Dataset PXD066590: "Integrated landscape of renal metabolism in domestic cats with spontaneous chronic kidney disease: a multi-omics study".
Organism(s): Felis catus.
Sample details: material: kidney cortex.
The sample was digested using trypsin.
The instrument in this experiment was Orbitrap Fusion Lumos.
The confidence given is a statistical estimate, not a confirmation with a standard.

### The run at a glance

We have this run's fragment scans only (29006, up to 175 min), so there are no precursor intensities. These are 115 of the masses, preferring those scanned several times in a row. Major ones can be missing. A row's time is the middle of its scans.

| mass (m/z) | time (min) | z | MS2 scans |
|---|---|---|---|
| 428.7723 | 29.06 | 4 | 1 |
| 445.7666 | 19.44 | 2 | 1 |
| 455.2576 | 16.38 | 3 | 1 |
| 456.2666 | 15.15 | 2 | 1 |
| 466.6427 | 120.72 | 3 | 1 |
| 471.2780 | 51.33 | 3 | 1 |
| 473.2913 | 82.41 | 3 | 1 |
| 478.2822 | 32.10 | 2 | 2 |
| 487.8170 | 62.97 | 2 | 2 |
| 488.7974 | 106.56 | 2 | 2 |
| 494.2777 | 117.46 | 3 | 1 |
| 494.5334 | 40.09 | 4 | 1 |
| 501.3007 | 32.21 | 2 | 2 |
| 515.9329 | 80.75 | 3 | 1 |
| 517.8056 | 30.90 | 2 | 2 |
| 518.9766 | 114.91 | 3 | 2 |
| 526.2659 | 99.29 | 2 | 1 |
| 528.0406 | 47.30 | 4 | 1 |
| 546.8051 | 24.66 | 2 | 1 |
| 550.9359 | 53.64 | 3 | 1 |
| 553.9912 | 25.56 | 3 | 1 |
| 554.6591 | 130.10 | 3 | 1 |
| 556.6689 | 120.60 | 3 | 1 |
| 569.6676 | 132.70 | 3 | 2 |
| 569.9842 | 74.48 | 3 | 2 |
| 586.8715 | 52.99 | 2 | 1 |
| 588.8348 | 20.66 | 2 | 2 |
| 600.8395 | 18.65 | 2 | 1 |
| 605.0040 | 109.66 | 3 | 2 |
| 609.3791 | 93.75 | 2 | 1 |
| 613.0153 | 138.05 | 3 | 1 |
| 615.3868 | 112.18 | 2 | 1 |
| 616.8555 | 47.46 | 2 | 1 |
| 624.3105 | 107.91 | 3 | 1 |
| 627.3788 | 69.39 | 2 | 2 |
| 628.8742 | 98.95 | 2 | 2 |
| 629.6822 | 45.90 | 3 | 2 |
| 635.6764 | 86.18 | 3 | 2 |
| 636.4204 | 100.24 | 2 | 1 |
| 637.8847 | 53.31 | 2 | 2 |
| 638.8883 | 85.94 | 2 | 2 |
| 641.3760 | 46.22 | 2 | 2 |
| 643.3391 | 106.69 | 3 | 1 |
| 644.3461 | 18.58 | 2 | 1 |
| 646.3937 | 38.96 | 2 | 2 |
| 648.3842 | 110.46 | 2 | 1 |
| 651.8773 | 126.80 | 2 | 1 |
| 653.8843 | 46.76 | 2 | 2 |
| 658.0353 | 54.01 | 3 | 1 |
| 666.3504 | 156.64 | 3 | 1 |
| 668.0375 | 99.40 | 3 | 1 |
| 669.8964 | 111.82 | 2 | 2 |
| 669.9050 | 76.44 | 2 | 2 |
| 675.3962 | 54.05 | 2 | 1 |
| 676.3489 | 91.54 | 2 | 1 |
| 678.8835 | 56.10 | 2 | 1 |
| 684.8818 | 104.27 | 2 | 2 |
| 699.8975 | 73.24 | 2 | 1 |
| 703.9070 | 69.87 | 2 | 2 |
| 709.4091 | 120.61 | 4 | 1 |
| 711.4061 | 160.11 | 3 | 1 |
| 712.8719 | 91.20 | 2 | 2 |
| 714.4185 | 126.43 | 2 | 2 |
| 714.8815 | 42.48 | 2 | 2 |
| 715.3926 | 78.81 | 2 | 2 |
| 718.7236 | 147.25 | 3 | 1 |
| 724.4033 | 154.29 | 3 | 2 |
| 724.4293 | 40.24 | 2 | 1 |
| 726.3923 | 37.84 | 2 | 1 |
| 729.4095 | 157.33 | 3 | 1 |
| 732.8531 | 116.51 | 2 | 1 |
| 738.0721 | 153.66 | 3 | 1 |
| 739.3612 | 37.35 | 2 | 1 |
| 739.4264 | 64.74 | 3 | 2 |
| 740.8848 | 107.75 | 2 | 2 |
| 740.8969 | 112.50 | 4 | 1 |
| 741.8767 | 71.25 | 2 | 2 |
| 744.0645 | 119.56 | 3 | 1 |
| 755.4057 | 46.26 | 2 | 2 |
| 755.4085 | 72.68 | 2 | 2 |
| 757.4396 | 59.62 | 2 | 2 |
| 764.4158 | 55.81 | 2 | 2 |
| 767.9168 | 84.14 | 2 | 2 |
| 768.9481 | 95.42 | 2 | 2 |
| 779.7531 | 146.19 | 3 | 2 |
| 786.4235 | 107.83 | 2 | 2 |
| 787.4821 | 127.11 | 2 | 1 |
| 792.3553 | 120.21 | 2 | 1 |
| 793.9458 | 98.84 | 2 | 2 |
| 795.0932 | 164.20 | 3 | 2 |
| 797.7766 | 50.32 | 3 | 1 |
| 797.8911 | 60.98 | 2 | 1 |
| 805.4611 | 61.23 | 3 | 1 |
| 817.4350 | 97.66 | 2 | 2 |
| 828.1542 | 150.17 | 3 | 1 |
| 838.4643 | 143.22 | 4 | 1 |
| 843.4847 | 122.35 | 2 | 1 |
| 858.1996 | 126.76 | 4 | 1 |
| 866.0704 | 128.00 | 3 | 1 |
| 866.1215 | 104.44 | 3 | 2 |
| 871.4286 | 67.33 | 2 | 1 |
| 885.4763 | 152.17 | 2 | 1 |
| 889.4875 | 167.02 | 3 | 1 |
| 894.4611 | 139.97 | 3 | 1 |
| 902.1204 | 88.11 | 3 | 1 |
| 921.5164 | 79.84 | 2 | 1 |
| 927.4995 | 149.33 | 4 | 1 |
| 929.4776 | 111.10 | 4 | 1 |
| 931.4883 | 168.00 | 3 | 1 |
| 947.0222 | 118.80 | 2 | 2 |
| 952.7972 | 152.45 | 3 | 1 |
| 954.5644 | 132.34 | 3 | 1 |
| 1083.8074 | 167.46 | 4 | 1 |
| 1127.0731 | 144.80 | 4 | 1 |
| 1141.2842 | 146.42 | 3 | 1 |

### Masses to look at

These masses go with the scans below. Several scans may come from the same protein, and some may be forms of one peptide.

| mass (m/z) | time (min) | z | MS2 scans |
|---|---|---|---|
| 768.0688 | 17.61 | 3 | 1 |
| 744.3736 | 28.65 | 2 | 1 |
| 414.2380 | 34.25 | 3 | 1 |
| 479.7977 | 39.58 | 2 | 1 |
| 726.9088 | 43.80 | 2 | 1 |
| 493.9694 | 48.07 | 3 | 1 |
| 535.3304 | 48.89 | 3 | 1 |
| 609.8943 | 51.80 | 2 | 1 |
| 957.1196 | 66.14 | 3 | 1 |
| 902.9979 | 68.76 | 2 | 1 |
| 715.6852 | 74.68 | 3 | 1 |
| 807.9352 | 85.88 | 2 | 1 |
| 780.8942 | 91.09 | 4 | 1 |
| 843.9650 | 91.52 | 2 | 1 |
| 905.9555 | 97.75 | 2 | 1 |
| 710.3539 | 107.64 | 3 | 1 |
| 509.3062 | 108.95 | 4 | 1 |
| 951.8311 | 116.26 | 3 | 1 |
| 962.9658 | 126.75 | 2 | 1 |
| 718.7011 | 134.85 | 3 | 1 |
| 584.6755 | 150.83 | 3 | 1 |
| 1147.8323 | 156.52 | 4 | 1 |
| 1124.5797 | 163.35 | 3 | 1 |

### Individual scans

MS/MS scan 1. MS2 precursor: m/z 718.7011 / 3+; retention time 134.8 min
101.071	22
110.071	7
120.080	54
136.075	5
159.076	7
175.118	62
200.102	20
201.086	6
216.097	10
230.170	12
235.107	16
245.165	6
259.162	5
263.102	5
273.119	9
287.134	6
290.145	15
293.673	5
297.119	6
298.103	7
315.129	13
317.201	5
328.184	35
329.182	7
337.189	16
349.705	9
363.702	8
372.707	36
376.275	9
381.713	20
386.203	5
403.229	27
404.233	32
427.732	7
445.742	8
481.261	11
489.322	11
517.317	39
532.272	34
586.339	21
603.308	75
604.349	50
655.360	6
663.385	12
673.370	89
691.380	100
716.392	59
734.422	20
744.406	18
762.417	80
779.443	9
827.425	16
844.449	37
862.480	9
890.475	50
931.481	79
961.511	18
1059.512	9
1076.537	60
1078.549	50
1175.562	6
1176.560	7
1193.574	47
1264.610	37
Marked peaks:
175.118  y1 +R
290.145  y2 +D
403.229  y3 +L
532.272  y4 +E
603.308  y5 +A
716.392  y6 +L
844.449  y7 +Q
931.481  y8 +S
1078.549  y9 +F
1193.574  y10 +D
1264.610  y11 +A
317.201  b1 +(tmt)-S
404.233  b2 +S
517.317  b3 +L
604.349  b4 +S
691.380  b5 +S
762.417  b6 +A
890.475  b7 +Q
961.511  b8 +A
1076.537  b9 +D
273.119  y2-NH3
386.203  y3-NH3
827.425  y7-NH3
1175.562  y10-H2O
586.339  b4-H2O
673.370  b5-H2O
744.406  b6-H2O
1059.512  b9-NH3
489.322  a3
663.385  a5
734.422  a6
862.480  a7
159.076  int SA
200.102  int AQ
201.086  int AE
216.097  int SQ
235.107  int FS
263.102  int DF
287.134  int SAQ
315.129  int QAD
329.182  int SQL
101.071  immonium Q
120.080  immonium F
230.170  cleaved tag
1176.560  y10-H2O M+1
Suggested sequence: (tmt)-SSLSSAQADFSQLAELDR
Certainty: 99%
Other candidates: none

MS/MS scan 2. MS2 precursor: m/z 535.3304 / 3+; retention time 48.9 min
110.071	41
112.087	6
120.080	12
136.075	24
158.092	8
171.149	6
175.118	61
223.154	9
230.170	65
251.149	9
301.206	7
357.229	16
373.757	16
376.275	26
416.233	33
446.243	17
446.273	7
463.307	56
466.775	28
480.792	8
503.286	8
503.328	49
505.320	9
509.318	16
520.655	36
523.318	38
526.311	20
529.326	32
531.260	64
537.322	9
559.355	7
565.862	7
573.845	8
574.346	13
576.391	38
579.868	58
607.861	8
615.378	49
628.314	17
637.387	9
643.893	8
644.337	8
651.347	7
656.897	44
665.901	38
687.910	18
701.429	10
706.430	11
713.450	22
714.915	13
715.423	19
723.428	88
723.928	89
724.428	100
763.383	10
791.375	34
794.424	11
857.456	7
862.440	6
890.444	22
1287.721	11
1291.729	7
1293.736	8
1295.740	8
Marked peaks:
175.118  y1 +R
446.273  y4 +ATV
559.355  y5 +I
637.387  y9(2+)
446.243  b2 +(tmt)-TD
466.775  b4(2+) +K(tmt)E
523.318  b5(2+) +L
615.378  b7(2+) +IA
665.901  b8(2+) +T
158.092  y1-NH3
656.897  b8-H2O(2+)
706.430  b9-H2O(2+)
529.326  prec-H2O(3+)
112.087  immonium R-NH3
230.170  cleaved tag
Suggested sequence: (tmt)-TDK(tmt)ELIATVR
Certainty: 99%
Other candidates: none

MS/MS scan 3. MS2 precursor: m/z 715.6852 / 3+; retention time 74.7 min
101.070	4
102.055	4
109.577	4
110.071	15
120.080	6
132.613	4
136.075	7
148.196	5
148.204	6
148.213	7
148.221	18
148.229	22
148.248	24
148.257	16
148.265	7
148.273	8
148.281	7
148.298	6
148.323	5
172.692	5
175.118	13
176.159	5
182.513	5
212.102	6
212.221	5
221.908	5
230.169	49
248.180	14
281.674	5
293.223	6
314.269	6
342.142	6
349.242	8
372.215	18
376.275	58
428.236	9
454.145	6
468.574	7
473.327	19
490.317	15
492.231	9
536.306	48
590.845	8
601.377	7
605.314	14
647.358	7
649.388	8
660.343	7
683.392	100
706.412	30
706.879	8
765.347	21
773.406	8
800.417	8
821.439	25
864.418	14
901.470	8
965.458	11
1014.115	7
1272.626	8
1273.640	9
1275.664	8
Marked peaks:
376.275  y1 +K(tmt)
536.306  y2 +C(cam)
649.388  y3 +L
706.412  y4 +G
821.439  y5 +D
492.231  b2 +(tmt)-M(ox)D
605.314  b3 +L
765.347  b4 +C(cam)
864.418  b5 +V
965.458  b6 +T
428.236  b2-CH4SO
800.417  b5-CH4SO
101.070  immonium Q
230.169  cleaved tag
Suggested sequence: (tmt)-M(ox)DLC(cam)VTSGSQDGLC(cam)K(tmt)
Certainty: 99%
Other candidates: none

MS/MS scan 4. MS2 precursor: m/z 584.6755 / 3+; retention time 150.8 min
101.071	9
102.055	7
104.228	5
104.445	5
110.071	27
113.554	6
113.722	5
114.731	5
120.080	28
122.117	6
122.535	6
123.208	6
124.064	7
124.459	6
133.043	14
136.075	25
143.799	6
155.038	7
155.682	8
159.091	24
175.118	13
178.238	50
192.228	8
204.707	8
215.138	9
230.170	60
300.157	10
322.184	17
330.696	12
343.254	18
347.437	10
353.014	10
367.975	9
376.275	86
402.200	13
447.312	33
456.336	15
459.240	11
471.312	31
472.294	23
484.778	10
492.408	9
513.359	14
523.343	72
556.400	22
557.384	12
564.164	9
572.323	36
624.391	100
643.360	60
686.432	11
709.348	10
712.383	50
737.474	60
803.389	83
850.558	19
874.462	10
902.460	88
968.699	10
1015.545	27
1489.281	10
Marked peaks:
376.275  y1 +K(tmt)
523.343  y2 +F
624.391  y3 +T
737.474  y4 +L
850.558  y5 +I
459.240  b2 +(tmt)-DN
572.323  b3 +I
643.360  b4 +A
803.389  b5 +C(cam)
902.460  b6 +V
1015.545  b7 +I
874.462  a6
215.138  int LT
120.080  immonium F
133.043  immonium C(cam)
230.170  cleaved tag
Suggested sequence: (tmt)-DNIAC(cam)VILTFK(tmt)
Certainty: 99%
Other candidates: none

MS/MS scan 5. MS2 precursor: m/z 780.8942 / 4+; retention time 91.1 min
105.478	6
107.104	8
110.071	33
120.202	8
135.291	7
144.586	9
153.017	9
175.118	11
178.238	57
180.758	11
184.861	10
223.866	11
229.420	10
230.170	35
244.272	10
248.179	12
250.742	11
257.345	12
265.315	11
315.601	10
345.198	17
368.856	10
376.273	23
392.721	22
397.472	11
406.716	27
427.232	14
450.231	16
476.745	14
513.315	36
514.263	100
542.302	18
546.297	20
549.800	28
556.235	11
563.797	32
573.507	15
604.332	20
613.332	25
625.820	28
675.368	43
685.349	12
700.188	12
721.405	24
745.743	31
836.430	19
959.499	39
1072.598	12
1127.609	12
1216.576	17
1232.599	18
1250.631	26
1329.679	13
Marked peaks:
175.118  y1 +R
513.315  y5
721.405  y7 +HA
836.430  y8 +D
604.332  b3 +(tmt)-TC(cam)L
675.368  b4 +A
406.716  b5(2+) +H
450.231  b6(2+) +S
514.263  b8(2+) +AG
563.797  b9(2+) +V
613.332  b10(2+) +V
476.745  b7-H2O(2+)
110.071  immonium H
230.170  cleaved tag
Suggested sequence: (tmt)-TC(cam)LAHSAGVVPTSQSLADMQDHAPAIGR with an M+1 precursor
Certainty: 90%
Other candidates: none

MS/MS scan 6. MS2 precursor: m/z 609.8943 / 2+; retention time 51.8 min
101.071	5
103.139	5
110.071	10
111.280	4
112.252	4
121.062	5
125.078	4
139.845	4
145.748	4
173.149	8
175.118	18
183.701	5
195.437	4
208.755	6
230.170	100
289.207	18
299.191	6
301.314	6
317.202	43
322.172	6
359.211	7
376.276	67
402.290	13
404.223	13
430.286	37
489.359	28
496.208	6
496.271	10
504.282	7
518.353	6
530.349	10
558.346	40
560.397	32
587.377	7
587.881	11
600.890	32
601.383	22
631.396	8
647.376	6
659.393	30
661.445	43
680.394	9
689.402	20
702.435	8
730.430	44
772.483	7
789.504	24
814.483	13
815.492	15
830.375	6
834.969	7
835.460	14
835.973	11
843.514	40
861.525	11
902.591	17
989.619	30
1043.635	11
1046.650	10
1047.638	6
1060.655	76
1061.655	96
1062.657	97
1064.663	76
Marked peaks:
376.276  y1 +K(tmt)
489.359  y2 +L
560.397  y3 +A
661.445  y4 +T
789.504  y5 +Q
902.591  y6 +L
317.202  b1 +(tmt)-S
430.286  b2 +L
558.346  b3 +Q
659.393  b4 +T
730.430  b5 +A
843.514  b6 +L
772.483  y5-NH3
289.207  a1
402.290  a2
530.349  a3
631.396  a4
702.435  a5
600.890  prec-H2O(2+)
601.383  prec-NH3(2+)
101.071  immonium Q
230.170  cleaved tag
Suggested sequence: (tmt)-SLQTALK(tmt)
Certainty: 99%
Other candidates: none

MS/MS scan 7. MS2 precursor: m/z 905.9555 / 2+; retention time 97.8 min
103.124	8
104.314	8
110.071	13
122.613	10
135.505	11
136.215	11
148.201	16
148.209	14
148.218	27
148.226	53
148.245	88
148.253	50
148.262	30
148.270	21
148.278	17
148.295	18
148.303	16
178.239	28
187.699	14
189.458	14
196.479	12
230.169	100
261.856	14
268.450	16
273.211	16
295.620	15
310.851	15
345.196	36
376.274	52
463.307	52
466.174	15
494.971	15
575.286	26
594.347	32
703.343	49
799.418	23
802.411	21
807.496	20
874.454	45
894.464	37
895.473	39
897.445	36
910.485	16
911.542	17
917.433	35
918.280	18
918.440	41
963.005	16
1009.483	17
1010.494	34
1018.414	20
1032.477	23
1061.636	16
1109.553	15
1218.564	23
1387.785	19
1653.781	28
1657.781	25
Marked peaks:
376.274  y1 +K(tmt)
463.307  y2 +S
594.347  y3 +M
894.464  y5 +NW
345.196  b1 +(tmt)-D
575.286  b3 +TE
703.343  b4 +Q
802.411  b5 +V
917.433  b6 +D
897.445  prec-NH3(2+)
230.169  cleaved tag
895.473  y5 M+1
918.440  b6 M+1
Suggested sequence: (tmt)-DTEQVDNWMSK(tmt)
Certainty: 99%
Other candidates: none

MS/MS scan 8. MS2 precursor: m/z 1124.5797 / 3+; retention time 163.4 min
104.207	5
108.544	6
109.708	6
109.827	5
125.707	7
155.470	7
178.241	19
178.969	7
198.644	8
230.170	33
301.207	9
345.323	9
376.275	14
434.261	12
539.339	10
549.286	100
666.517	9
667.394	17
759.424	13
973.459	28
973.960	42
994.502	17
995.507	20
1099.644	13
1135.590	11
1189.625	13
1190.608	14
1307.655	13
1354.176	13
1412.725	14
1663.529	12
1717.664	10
Marked peaks:
376.275  y1 +K(tmt)
539.339  y2 +Y
667.394  y3 +Q
994.502  y6 +PDD
973.459  y14(2+)
434.261  b2 +(tmt)-GF
549.286  b3 +D
759.424  b5 +PL
1099.644  b8 +LNL
1189.625  b19(2+)
230.170  cleaved tag
973.960  y14(2+) M+1
995.507  y6 M+1
Suggested sequence: (tmt)-GFDPLLNLVLDGTVEYMRDPDDQYK(tmt)
Certainty: 90%
Other candidates: none

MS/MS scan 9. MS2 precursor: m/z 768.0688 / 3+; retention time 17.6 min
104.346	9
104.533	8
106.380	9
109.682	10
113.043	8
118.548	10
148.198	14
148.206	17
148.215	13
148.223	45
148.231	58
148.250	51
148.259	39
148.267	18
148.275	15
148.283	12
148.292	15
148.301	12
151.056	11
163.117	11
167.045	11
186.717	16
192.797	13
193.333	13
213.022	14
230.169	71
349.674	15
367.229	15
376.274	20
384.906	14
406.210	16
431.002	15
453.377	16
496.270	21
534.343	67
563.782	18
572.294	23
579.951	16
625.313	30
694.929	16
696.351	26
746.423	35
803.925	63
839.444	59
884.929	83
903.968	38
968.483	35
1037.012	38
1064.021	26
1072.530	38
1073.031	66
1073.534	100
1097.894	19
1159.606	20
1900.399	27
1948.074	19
Marked peaks:
376.274  y1 +K(tmt)
534.343  y3 +AS
746.423  y5 +PN(deam)
1159.606  y9
803.925  y13(2+)
839.444  y14(2+) +A
903.968  y15(2+) +E
968.483  y16(2+) +E
367.229  b1 +(tmt)-H
496.270  b2 +E
625.313  b3 +E
696.351  b4 +A
572.294  b8(2+)
884.929  b14(2+)
563.782  b8-NH3(2+)
230.169  cleaved tag
Suggested sequence: (tmt)-HEEAPGHRPTTNPN(deam)ASK(tmt)
Certainty: 99%
Other candidates: none

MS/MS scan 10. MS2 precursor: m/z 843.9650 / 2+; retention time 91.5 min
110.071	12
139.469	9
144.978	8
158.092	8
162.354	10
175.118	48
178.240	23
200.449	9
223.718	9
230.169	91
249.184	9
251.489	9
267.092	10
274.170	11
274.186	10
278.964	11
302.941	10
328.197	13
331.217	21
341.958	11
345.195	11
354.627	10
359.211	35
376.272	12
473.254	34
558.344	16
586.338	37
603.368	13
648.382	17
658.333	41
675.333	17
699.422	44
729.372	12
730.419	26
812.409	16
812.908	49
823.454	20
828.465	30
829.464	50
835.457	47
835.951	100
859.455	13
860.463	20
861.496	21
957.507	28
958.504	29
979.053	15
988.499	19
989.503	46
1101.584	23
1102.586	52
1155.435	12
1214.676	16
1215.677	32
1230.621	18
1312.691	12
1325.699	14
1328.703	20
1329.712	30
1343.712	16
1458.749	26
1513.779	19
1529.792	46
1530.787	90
Marked peaks:
175.118  y1 +R
274.186  y2 +V
730.419  y7
859.455  y8 +E
988.499  y9 +E
1101.584  y10 +L
1214.676  y11 +L
1328.703  y12 +N
359.211  b1 +(tmt)-E
473.254  b2 +N
586.338  b3 +L
699.422  b4 +L
828.465  b5 +E
957.507  b6 +E
158.092  y1-NH3
328.197  y3-NH3
331.217  a1
558.344  a3
835.457  prec-NH3(2+)
230.169  cleaved tag
958.504  b6 M+1
1329.712  y12 M+1
Suggested sequence: (tmt)-ENLLEEQGSIAVR
Certainty: 99%
Other candidates: none

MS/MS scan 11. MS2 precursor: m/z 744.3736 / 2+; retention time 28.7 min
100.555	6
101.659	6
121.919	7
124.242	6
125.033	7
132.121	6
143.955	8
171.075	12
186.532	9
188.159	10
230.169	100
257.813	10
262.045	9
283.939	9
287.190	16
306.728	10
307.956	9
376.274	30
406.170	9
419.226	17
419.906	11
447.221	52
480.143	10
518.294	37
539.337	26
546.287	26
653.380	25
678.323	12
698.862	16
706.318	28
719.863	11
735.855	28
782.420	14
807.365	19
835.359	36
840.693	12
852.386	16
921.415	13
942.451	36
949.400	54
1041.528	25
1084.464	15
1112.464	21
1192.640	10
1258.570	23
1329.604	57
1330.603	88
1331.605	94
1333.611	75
Marked peaks:
376.274  y1 +K(tmt)
539.337  y2 +Y
653.380  y3 +N
782.420  y4 +E
942.451  y5 +C(cam)
1041.528  y6 +V
287.190  b1 +(tmt)-G
447.221  b2 +C(cam)
546.287  b3 +V
706.318  b4 +C(cam)
835.359  b5 +E
949.400  b6 +N
1112.464  b7 +Y
419.226  a2
518.294  a3
678.323  a4
807.365  a5
1084.464  a7
735.855  prec-NH3(2+)
230.169  cleaved tag
Suggested sequence: (tmt)-GC(cam)VC(cam)ENYK(tmt)
Certainty: 99%
Other candidates: none

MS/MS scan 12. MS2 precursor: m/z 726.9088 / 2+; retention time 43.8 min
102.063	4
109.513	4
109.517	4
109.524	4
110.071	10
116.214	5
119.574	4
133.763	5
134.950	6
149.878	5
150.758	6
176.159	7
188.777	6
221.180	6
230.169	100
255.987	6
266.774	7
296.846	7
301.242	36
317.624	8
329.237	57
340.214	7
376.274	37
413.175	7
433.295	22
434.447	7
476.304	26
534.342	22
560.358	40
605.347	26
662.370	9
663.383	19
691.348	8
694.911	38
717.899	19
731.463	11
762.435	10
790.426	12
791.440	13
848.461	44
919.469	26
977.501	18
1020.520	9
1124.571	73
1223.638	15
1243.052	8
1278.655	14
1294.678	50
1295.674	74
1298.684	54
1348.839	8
Marked peaks:
376.274  y1 +K(tmt)
433.295  y2 +G
534.342  y3 +T
663.383  y4 +E
791.440  y5 +Q
848.461  y6 +G
977.501  y7 +E
1124.571  y8 +F
329.237  b1 +(tmt)-V
476.304  b2 +F
605.347  b3 +E
662.370  b4 +G
790.426  b5 +Q
919.469  b6 +E
1020.520  b7 +T
301.242  a1
762.435  a5
717.899  prec-H2O(2+)
230.169  cleaved tag
Suggested sequence: (tmt)-VFEGQETGK(tmt)
Certainty: 99%
Other candidates: none

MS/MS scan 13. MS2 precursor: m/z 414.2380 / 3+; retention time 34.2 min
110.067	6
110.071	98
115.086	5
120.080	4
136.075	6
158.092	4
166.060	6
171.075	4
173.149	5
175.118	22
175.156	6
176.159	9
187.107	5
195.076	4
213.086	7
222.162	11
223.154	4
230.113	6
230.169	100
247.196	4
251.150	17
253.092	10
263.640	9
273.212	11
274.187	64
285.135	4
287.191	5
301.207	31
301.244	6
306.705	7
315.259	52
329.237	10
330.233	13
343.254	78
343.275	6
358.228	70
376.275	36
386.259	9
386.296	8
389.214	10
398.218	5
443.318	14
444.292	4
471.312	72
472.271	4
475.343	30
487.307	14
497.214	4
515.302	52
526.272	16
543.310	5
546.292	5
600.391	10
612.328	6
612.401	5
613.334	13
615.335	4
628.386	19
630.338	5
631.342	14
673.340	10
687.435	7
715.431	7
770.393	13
Marked peaks:
175.118  y1 +R
274.187  y2 +V
389.214  y3 +D
526.272  y4 +H
263.640  y4(2+)
673.340  y5 +F
770.393  y6 +P
358.228  b1 +(tmt)-Q
471.312  b2 +I
715.431  b4 +PF
158.092  y1-NH3
330.233  a1
443.318  a2
687.435  a4
497.214  int PFHD
110.071  immonium H
120.080  immonium F
230.169  cleaved tag
Suggested sequence: (tmt)-QIPFHDVR
Certainty: 99%
Other candidates: none

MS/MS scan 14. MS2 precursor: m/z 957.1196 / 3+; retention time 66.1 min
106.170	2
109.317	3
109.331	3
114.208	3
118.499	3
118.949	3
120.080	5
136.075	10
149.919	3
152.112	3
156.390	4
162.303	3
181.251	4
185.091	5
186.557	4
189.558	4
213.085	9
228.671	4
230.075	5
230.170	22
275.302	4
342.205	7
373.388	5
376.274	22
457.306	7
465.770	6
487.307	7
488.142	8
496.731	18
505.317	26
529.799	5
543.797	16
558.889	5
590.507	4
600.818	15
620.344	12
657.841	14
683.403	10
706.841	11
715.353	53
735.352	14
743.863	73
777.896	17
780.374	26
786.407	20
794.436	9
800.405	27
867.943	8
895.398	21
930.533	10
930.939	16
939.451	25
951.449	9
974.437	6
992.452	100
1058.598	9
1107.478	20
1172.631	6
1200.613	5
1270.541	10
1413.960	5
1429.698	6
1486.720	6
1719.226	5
Marked peaks:
376.274  y1 +K(tmt)
505.317  y2 +E
620.344  y3 +D
780.374  y4 +C(cam)
895.398  y5 +D
992.452  y6 +P
496.731  y6(2+)
1107.478  y7 +D
1270.541  y8 +Y
457.306  b2 +(tmt)-AR
683.403  b4 +PE
342.205  b4(2+)
543.797  b8(2+)
600.818  b9(2+) +N
657.841  b10(2+) +N
1429.698  b11 +D
715.353  b11(2+)
1486.720  b12 +G
743.863  b12(2+)
800.405  b13(2+) +L
939.451  b15(2+) +YD
487.307  y2-H2O
974.437  y6-H2O
794.436  b6-NH3
706.841  b11-NH3(2+)
735.352  b12-NH3(2+)
930.939  b15-NH3(2+)
951.449  prec-NH3(3+)
185.091  int DP-CO
213.085  int DP
230.075  int ND
488.142  int DPDC(cam)
120.080  immonium F
136.075  immonium Y
230.170  cleaved tag
Suggested sequence: (tmt)-ARPEGAFQNNDGLYDPDC(cam)DEK(tmt)
Certainty: 99%
Other candidates: none

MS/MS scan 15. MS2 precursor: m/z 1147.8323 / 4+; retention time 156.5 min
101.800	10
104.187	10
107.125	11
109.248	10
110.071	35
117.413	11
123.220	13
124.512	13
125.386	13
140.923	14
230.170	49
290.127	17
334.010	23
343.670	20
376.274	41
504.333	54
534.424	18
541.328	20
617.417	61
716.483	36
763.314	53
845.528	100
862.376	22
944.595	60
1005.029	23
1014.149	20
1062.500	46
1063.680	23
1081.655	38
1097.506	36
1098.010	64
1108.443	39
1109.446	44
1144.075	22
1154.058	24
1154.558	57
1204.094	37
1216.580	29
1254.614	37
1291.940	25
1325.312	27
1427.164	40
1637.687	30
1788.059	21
Marked peaks:
376.274  y1 +K(tmt)
504.333  y2 +Q
617.417  y3 +L
716.483  y4 +V
845.528  y5 +E
944.595  y6 +V
1081.655  y7 +H
541.328  y7(2+)
763.314  b4
862.376  b5 +V
1108.443  b7 +MD
1097.506  b14(2+)
1154.058  b15(2+) +I
110.071  immonium H
230.170  cleaved tag
1098.010  b14(2+) M+1
1109.446  b7 M+1
1154.558  b15(2+) M+1
Suggested sequence: (tmt)-EC(cam)EDVMDWINDK(tmt)EAIVTSEELGQDLEHVEVLQK(tmt)
Certainty: 90%
Other candidates: none

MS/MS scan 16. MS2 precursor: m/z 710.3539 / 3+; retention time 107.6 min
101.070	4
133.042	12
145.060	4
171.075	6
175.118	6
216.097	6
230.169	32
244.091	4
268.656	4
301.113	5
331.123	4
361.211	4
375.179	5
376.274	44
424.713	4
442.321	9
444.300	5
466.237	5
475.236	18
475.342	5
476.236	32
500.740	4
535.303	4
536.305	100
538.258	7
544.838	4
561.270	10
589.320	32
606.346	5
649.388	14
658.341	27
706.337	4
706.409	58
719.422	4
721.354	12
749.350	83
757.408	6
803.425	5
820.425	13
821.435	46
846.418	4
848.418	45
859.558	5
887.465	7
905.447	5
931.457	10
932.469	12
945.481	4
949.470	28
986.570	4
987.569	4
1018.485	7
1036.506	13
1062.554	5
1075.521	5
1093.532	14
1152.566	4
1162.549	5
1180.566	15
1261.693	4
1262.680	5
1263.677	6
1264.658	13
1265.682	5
Against scan 3, the neutral mass is about 15.99 Da lighter. Shared peaks include scan 3's y1, y2, y3, y4 and y5. Moved by the same mass: that scan's b2 to 476.236, b3 to 589.320, b4 to 749.350, b5 to 848.418, b6 to 949.470.
Marked peaks:
376.274  y1 +K(tmt)
536.305  y2 +C(cam)
268.656  y2(2+)
649.388  y3 +L
706.409  y4 +G
821.435  y5 +D
361.211  b1 +(tmt)-M
476.236  b2 +D
589.320  b3 +L
749.350  b4 +C(cam)
848.418  b5 +V
949.470  b6 +T
1036.506  b7 +S
803.425  y5-H2O
932.469  y6-NH3
931.457  b6-H2O
1018.485  b7-H2O
1162.549  b9-H2O
721.354  a4
820.425  a5
145.060  int SG
216.097  int SQ
244.091  int QD
301.113  int QDG
331.123  int SQD
101.070  immonium Q
133.042  immonium C(cam)
230.169  cleaved tag
Suggested sequence: (tmt)-MDLC(cam)VTSGSQDGLC(cam)K(tmt)
Certainty: 99%
Other candidates: none

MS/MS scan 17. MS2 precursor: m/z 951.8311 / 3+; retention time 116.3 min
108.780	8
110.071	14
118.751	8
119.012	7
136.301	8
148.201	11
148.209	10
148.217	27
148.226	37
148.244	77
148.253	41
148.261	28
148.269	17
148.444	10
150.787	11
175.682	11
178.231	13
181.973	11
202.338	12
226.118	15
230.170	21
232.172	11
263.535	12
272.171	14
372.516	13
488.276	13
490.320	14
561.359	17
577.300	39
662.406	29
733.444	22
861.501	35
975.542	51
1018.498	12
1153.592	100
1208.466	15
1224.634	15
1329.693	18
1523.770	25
Marked peaks:
1153.592  y12
577.300  y12(2+)
1224.634  y13 +A
1523.770  y16 +PTT
490.320  b2 +(tmt)-FL
561.359  b3 +A
662.406  b4 +T
733.444  b5 +A
861.501  b6 +Q
975.542  b7 +N
1329.693  b11
226.118  int PAG
230.170  cleaved tag
Suggested sequence: (tmt)-FLATAQNPAGEPTTAPPAQELGAASGR with an M+1 precursor
Certainty: 90%
Other candidates: none

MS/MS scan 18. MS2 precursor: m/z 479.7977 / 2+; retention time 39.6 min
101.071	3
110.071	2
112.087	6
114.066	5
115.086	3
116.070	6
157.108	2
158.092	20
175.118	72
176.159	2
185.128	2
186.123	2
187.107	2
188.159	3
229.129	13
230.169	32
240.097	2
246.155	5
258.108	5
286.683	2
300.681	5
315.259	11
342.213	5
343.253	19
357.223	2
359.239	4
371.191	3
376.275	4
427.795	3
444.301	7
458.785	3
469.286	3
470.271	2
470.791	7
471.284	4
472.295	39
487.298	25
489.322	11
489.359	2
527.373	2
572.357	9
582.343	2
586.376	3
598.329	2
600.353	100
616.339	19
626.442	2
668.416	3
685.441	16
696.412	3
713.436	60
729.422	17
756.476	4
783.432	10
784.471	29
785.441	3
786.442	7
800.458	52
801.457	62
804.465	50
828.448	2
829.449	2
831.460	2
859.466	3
Marked peaks:
175.118  y1 +R
246.155  y2 +A
359.239  y3 +L
487.298  y5 +GA
616.339  y6 +E
343.253  b1 +(tmt)-L
472.295  b2 +E
600.353  b4 +GA
713.436  b5 +L
784.471  b6 +A
157.108  y1-H2O
158.092  y1-NH3
229.129  y2-NH3
342.213  y3-NH3
470.271  y5-NH3
598.329  y6-H2O
582.343  b4-H2O
315.259  a1
444.301  a2
572.357  a4
685.441  a5
756.476  a6
470.791  prec-H2O(2+)
471.284  prec-NH3(2+)
185.128  int AL
240.097  int EGA-H2O
258.108  int EGA
371.191  int EGAL
112.087  immonium R-NH3
230.169  cleaved tag
Suggested sequence: (tmt)-LEGALAR
Certainty: 65%
Other candidates: none

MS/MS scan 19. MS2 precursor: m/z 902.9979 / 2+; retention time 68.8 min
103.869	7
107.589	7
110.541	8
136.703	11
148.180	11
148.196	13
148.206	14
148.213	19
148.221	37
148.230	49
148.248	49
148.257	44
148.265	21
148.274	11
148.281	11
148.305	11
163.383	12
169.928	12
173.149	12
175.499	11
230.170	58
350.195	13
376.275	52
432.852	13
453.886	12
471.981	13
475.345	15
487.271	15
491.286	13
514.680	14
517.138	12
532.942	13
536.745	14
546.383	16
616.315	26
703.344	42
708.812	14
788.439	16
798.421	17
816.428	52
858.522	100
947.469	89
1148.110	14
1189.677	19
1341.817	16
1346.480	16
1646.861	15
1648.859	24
Marked peaks:
376.275  y1 +K(tmt)
475.345  y2 +V
546.383  y3 +A
858.522  y6 +PSQ
1189.677  y9 +SLM
487.271  b2 +(tmt)-QE
616.315  b3 +E
703.344  b4 +S
816.428  b5 +L
947.469  b6 +M
798.421  b5-H2O
788.439  a5
230.170  cleaved tag
Suggested sequence: (tmt)-QEESLMPSQAVK(tmt)
Certainty: 99%
Other candidates: none

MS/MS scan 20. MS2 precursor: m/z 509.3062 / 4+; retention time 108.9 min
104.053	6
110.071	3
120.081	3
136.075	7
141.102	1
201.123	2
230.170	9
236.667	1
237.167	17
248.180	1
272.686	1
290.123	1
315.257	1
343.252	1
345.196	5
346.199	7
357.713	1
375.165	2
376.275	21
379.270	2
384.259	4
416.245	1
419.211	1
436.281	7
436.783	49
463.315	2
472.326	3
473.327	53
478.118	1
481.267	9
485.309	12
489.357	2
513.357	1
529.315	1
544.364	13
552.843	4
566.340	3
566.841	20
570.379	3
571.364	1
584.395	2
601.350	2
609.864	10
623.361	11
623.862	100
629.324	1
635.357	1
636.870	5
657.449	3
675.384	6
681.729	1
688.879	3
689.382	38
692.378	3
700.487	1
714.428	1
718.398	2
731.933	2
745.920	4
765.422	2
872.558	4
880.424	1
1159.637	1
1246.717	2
Marked peaks:
376.275  y1 +K(tmt)
473.327  y2 +P
237.167  y2(2+)
544.364  y3 +A
272.686  y3(2+)
657.449  y4 +L
379.270  b3(2+) +(tmt)-K(tmt)GL
872.558  b4 +D
436.783  b4(2+)
485.309  b5(2+) +P
566.841  b6(2+) +Y
1246.717  b7 +N
623.862  b7(2+)
689.382  b8(2+) +M
745.920  b9(2+) +L
375.165  int PYN
104.053  immonium M
136.075  immonium Y
230.170  cleaved tag
Suggested sequence: (tmt)-K(tmt)GLDPYNMLAPK(tmt)
Certainty: 99%
Other candidates: none

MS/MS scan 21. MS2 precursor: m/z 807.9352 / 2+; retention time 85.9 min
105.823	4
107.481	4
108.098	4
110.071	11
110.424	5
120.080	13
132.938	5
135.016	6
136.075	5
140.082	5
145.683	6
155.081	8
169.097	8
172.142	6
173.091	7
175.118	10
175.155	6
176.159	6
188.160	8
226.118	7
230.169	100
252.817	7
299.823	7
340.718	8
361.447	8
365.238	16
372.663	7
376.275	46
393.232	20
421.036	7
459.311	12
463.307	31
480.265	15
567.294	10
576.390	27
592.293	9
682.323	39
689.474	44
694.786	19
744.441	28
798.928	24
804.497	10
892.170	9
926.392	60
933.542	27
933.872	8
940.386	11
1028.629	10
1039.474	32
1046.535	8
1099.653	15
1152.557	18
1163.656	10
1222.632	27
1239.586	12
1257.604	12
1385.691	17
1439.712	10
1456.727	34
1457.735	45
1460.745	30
Marked peaks:
376.275  y1 +K(tmt)
463.307  y2 +S
576.390  y3 +L
689.474  y4 +L
804.497  y5 +D
933.542  y6 +E
1222.632  y9 +SSD
393.232  b1 +(tmt)-Y
480.265  b2 +S
567.294  b3 +S
682.323  b4 +D
926.392  b6 +ED
1039.474  b7 +L
1152.557  b8 +L
1239.586  b9 +S
365.238  a1
798.928  prec-H2O(2+)
136.075  immonium Y
230.169  cleaved tag
Suggested sequence: (tmt)-YSSDEDLLSK(tmt)
Certainty: 99%
Other candidates: none

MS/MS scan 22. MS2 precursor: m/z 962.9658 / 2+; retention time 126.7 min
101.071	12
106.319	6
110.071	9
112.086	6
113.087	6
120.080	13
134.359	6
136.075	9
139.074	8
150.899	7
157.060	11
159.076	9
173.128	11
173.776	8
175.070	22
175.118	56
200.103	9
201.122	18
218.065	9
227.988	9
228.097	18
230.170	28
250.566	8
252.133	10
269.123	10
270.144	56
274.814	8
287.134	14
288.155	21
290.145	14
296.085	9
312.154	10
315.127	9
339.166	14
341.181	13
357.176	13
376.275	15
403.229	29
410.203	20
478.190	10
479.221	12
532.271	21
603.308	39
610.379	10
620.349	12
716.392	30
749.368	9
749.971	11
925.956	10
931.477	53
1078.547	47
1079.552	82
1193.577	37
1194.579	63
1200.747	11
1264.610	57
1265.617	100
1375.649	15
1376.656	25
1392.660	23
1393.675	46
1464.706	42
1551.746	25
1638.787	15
Against scan 1, this peptide measures about 229.16 Da lighter. Recurring here: that scan's y3, y4, y5, y6, y8, y9, y10 and y11. Moved by the same mass: scan 1's b2 to 175.070, b3 to 288.155.
Marked peaks:
175.118  y1 +R
290.145  y2 +D
403.229  y3 +L
532.271  y4 +E
603.308  y5 +A
716.392  y6 +L
931.477  y8 +SQ
1078.547  y9 +F
1193.577  y10 +D
1264.610  y11 +A
1392.660  y12 +Q
175.070  b2 +SS
288.155  b3 +L
157.060  b2-H2O
270.144  b3-H2O
357.176  b4-H2O
1375.649  b14-H2O
159.076  int SA
173.128  int SL-CO
200.103  int AQ
201.122  int SL
269.123  int SAQ-H2O
287.134  int SAQ
315.127  int QAD
478.190  int DFSQ
101.071  immonium Q
112.086  immonium R-NH3
120.080  immonium F
1376.656  b14-H2O M+1
Suggested sequence: SSLSSAQADFSQLAELDR
Certainty: 99%
Other candidates: none

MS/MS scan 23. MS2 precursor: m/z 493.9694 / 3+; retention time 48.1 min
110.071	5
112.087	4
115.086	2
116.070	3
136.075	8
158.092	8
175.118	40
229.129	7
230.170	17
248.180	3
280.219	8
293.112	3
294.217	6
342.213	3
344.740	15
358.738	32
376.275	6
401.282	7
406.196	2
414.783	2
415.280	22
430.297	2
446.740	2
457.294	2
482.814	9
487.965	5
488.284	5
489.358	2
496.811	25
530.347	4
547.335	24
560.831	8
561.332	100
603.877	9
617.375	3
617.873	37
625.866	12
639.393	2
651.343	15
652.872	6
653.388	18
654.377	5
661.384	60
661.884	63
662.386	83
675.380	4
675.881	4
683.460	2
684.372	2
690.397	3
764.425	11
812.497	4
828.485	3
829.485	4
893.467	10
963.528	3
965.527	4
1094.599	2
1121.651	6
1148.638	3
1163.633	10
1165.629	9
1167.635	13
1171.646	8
Marked peaks:
175.118  y1 +R
488.284  y4 +ELA
651.343  y5 +Y
764.425  y6 +I
893.467  y7 +E
294.217  b1(2+) +(tmt)-K(tmt)
358.738  b2(2+) +E
415.280  b3(2+) +I
496.811  b4(2+) +Y
1121.651  b5 +E
561.332  b5(2+)
617.873  b6(2+) +L
653.388  b7(2+) +A
158.092  y1-NH3
229.129  y2-NH3
342.213  y3-NH3
487.965  prec-H2O(3+)
293.112  int YE
406.196  int EIY
112.087  immonium R-NH3
136.075  immonium Y
230.170  cleaved tag
Suggested sequence: (tmt)-K(tmt)EIYELAR
Certainty: 99%
Other candidates: none

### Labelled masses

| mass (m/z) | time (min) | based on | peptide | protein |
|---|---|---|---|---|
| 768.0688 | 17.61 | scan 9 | (tmt)-HEEAPGHRPTTNPN(deam)ASK(tmt) | CSRP1 |
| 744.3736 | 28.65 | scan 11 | (tmt)-GC(cam)VC(cam)ENYK(tmt) | EPCAM |
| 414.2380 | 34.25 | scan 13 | (tmt)-QIPFHDVR | FMR1 |
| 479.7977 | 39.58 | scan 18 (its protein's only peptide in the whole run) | (tmt)-LEGALAR (uncertain) | CEMIP, if the peptide is right (rests on one peptide) |
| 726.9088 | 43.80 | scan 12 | (tmt)-VFEGQETGK(tmt) | Glycine--tRNA ligase (A0ABI7YAH7) |
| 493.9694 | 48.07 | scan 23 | (tmt)-K(tmt)EIYELAR | AADAT |
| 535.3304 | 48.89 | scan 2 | (tmt)-TDK(tmt)ELIATVR | FLOT2 |
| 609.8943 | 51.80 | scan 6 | (tmt)-SLQTALK(tmt) | EPCAM |
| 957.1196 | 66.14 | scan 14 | (tmt)-ARPEGAFQNNDGLYDPDC(cam)DEK(tmt) | EPCAM |
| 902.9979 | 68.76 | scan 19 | (tmt)-QEESLMPSQAVK(tmt) | MAP4K2 |
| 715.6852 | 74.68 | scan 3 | (tmt)-M(ox)DLC(cam)VTSGSQDGLC(cam)K(tmt) | AADAT |
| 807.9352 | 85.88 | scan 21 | (tmt)-YSSDEDLLSK(tmt) | AIF1 |
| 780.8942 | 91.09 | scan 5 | (tmt)-TC(cam)LAHSAGVVPTSQSLADMQDHAPAIGR with an M+1 precursor | ECPAS |
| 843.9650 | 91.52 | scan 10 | (tmt)-ENLLEEQGSIAVR | SPTAN1 |
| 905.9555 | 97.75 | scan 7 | (tmt)-DTEQVDNWMSK(tmt) | SPTAN1 |
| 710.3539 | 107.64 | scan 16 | (tmt)-MDLC(cam)VTSGSQDGLC(cam)K(tmt) | AADAT |
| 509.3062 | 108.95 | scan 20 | (tmt)-K(tmt)GLDPYNMLAPK(tmt) | COX5B |
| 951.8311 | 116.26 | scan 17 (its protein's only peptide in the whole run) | (tmt)-FLATAQNPAGEPTTAPPAQELGAASGR with an M+1 precursor | Golgin subfamily A conserved domain-containing protein (A0ABI8ADE8) (rests on one peptide) |
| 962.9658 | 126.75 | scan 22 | SSLSSAQADFSQLAELDR | SPTAN1 |
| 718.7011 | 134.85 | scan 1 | (tmt)-SSLSSAQADFSQLAELDR | SPTAN1 |
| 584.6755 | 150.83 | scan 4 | (tmt)-DNIAC(cam)VILTFK(tmt) | G6PD |
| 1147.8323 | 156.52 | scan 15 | (tmt)-EC(cam)EDVMDWINDK(tmt)EAIVTSEELGQDLEHVEVLQK(tmt) | SPTAN1 |
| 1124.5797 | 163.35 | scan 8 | (tmt)-GFDPLLNLVLDGTVEYMRDPDDQYK(tmt) | LSM7 |

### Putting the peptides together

- Scans 1, 7, 10, 15 and 22: 4 peptides of Spectrin alpha, non-erythrocytic 1 (SPTAN1, A0ABI8AFX9). These scans cover residues 157-189, 475-485, 1033-1045 and 2138-2155 of its 2472 residues.
- Scans 3, 16 and 23: 2 peptides of Aminotransferase class I/classII large domain-containing protein (AADAT, A0ABI7WUM6). These scans cover residues 109-123 and 214-221 of its 425 residues.
- Scans 6, 11 and 14: 3 peptides of Epithelial cell adhesion molecule (EPCAM, A0ABI7X5K1). These scans cover residues 26-33, 82-102 and 161-167 of its 314 residues.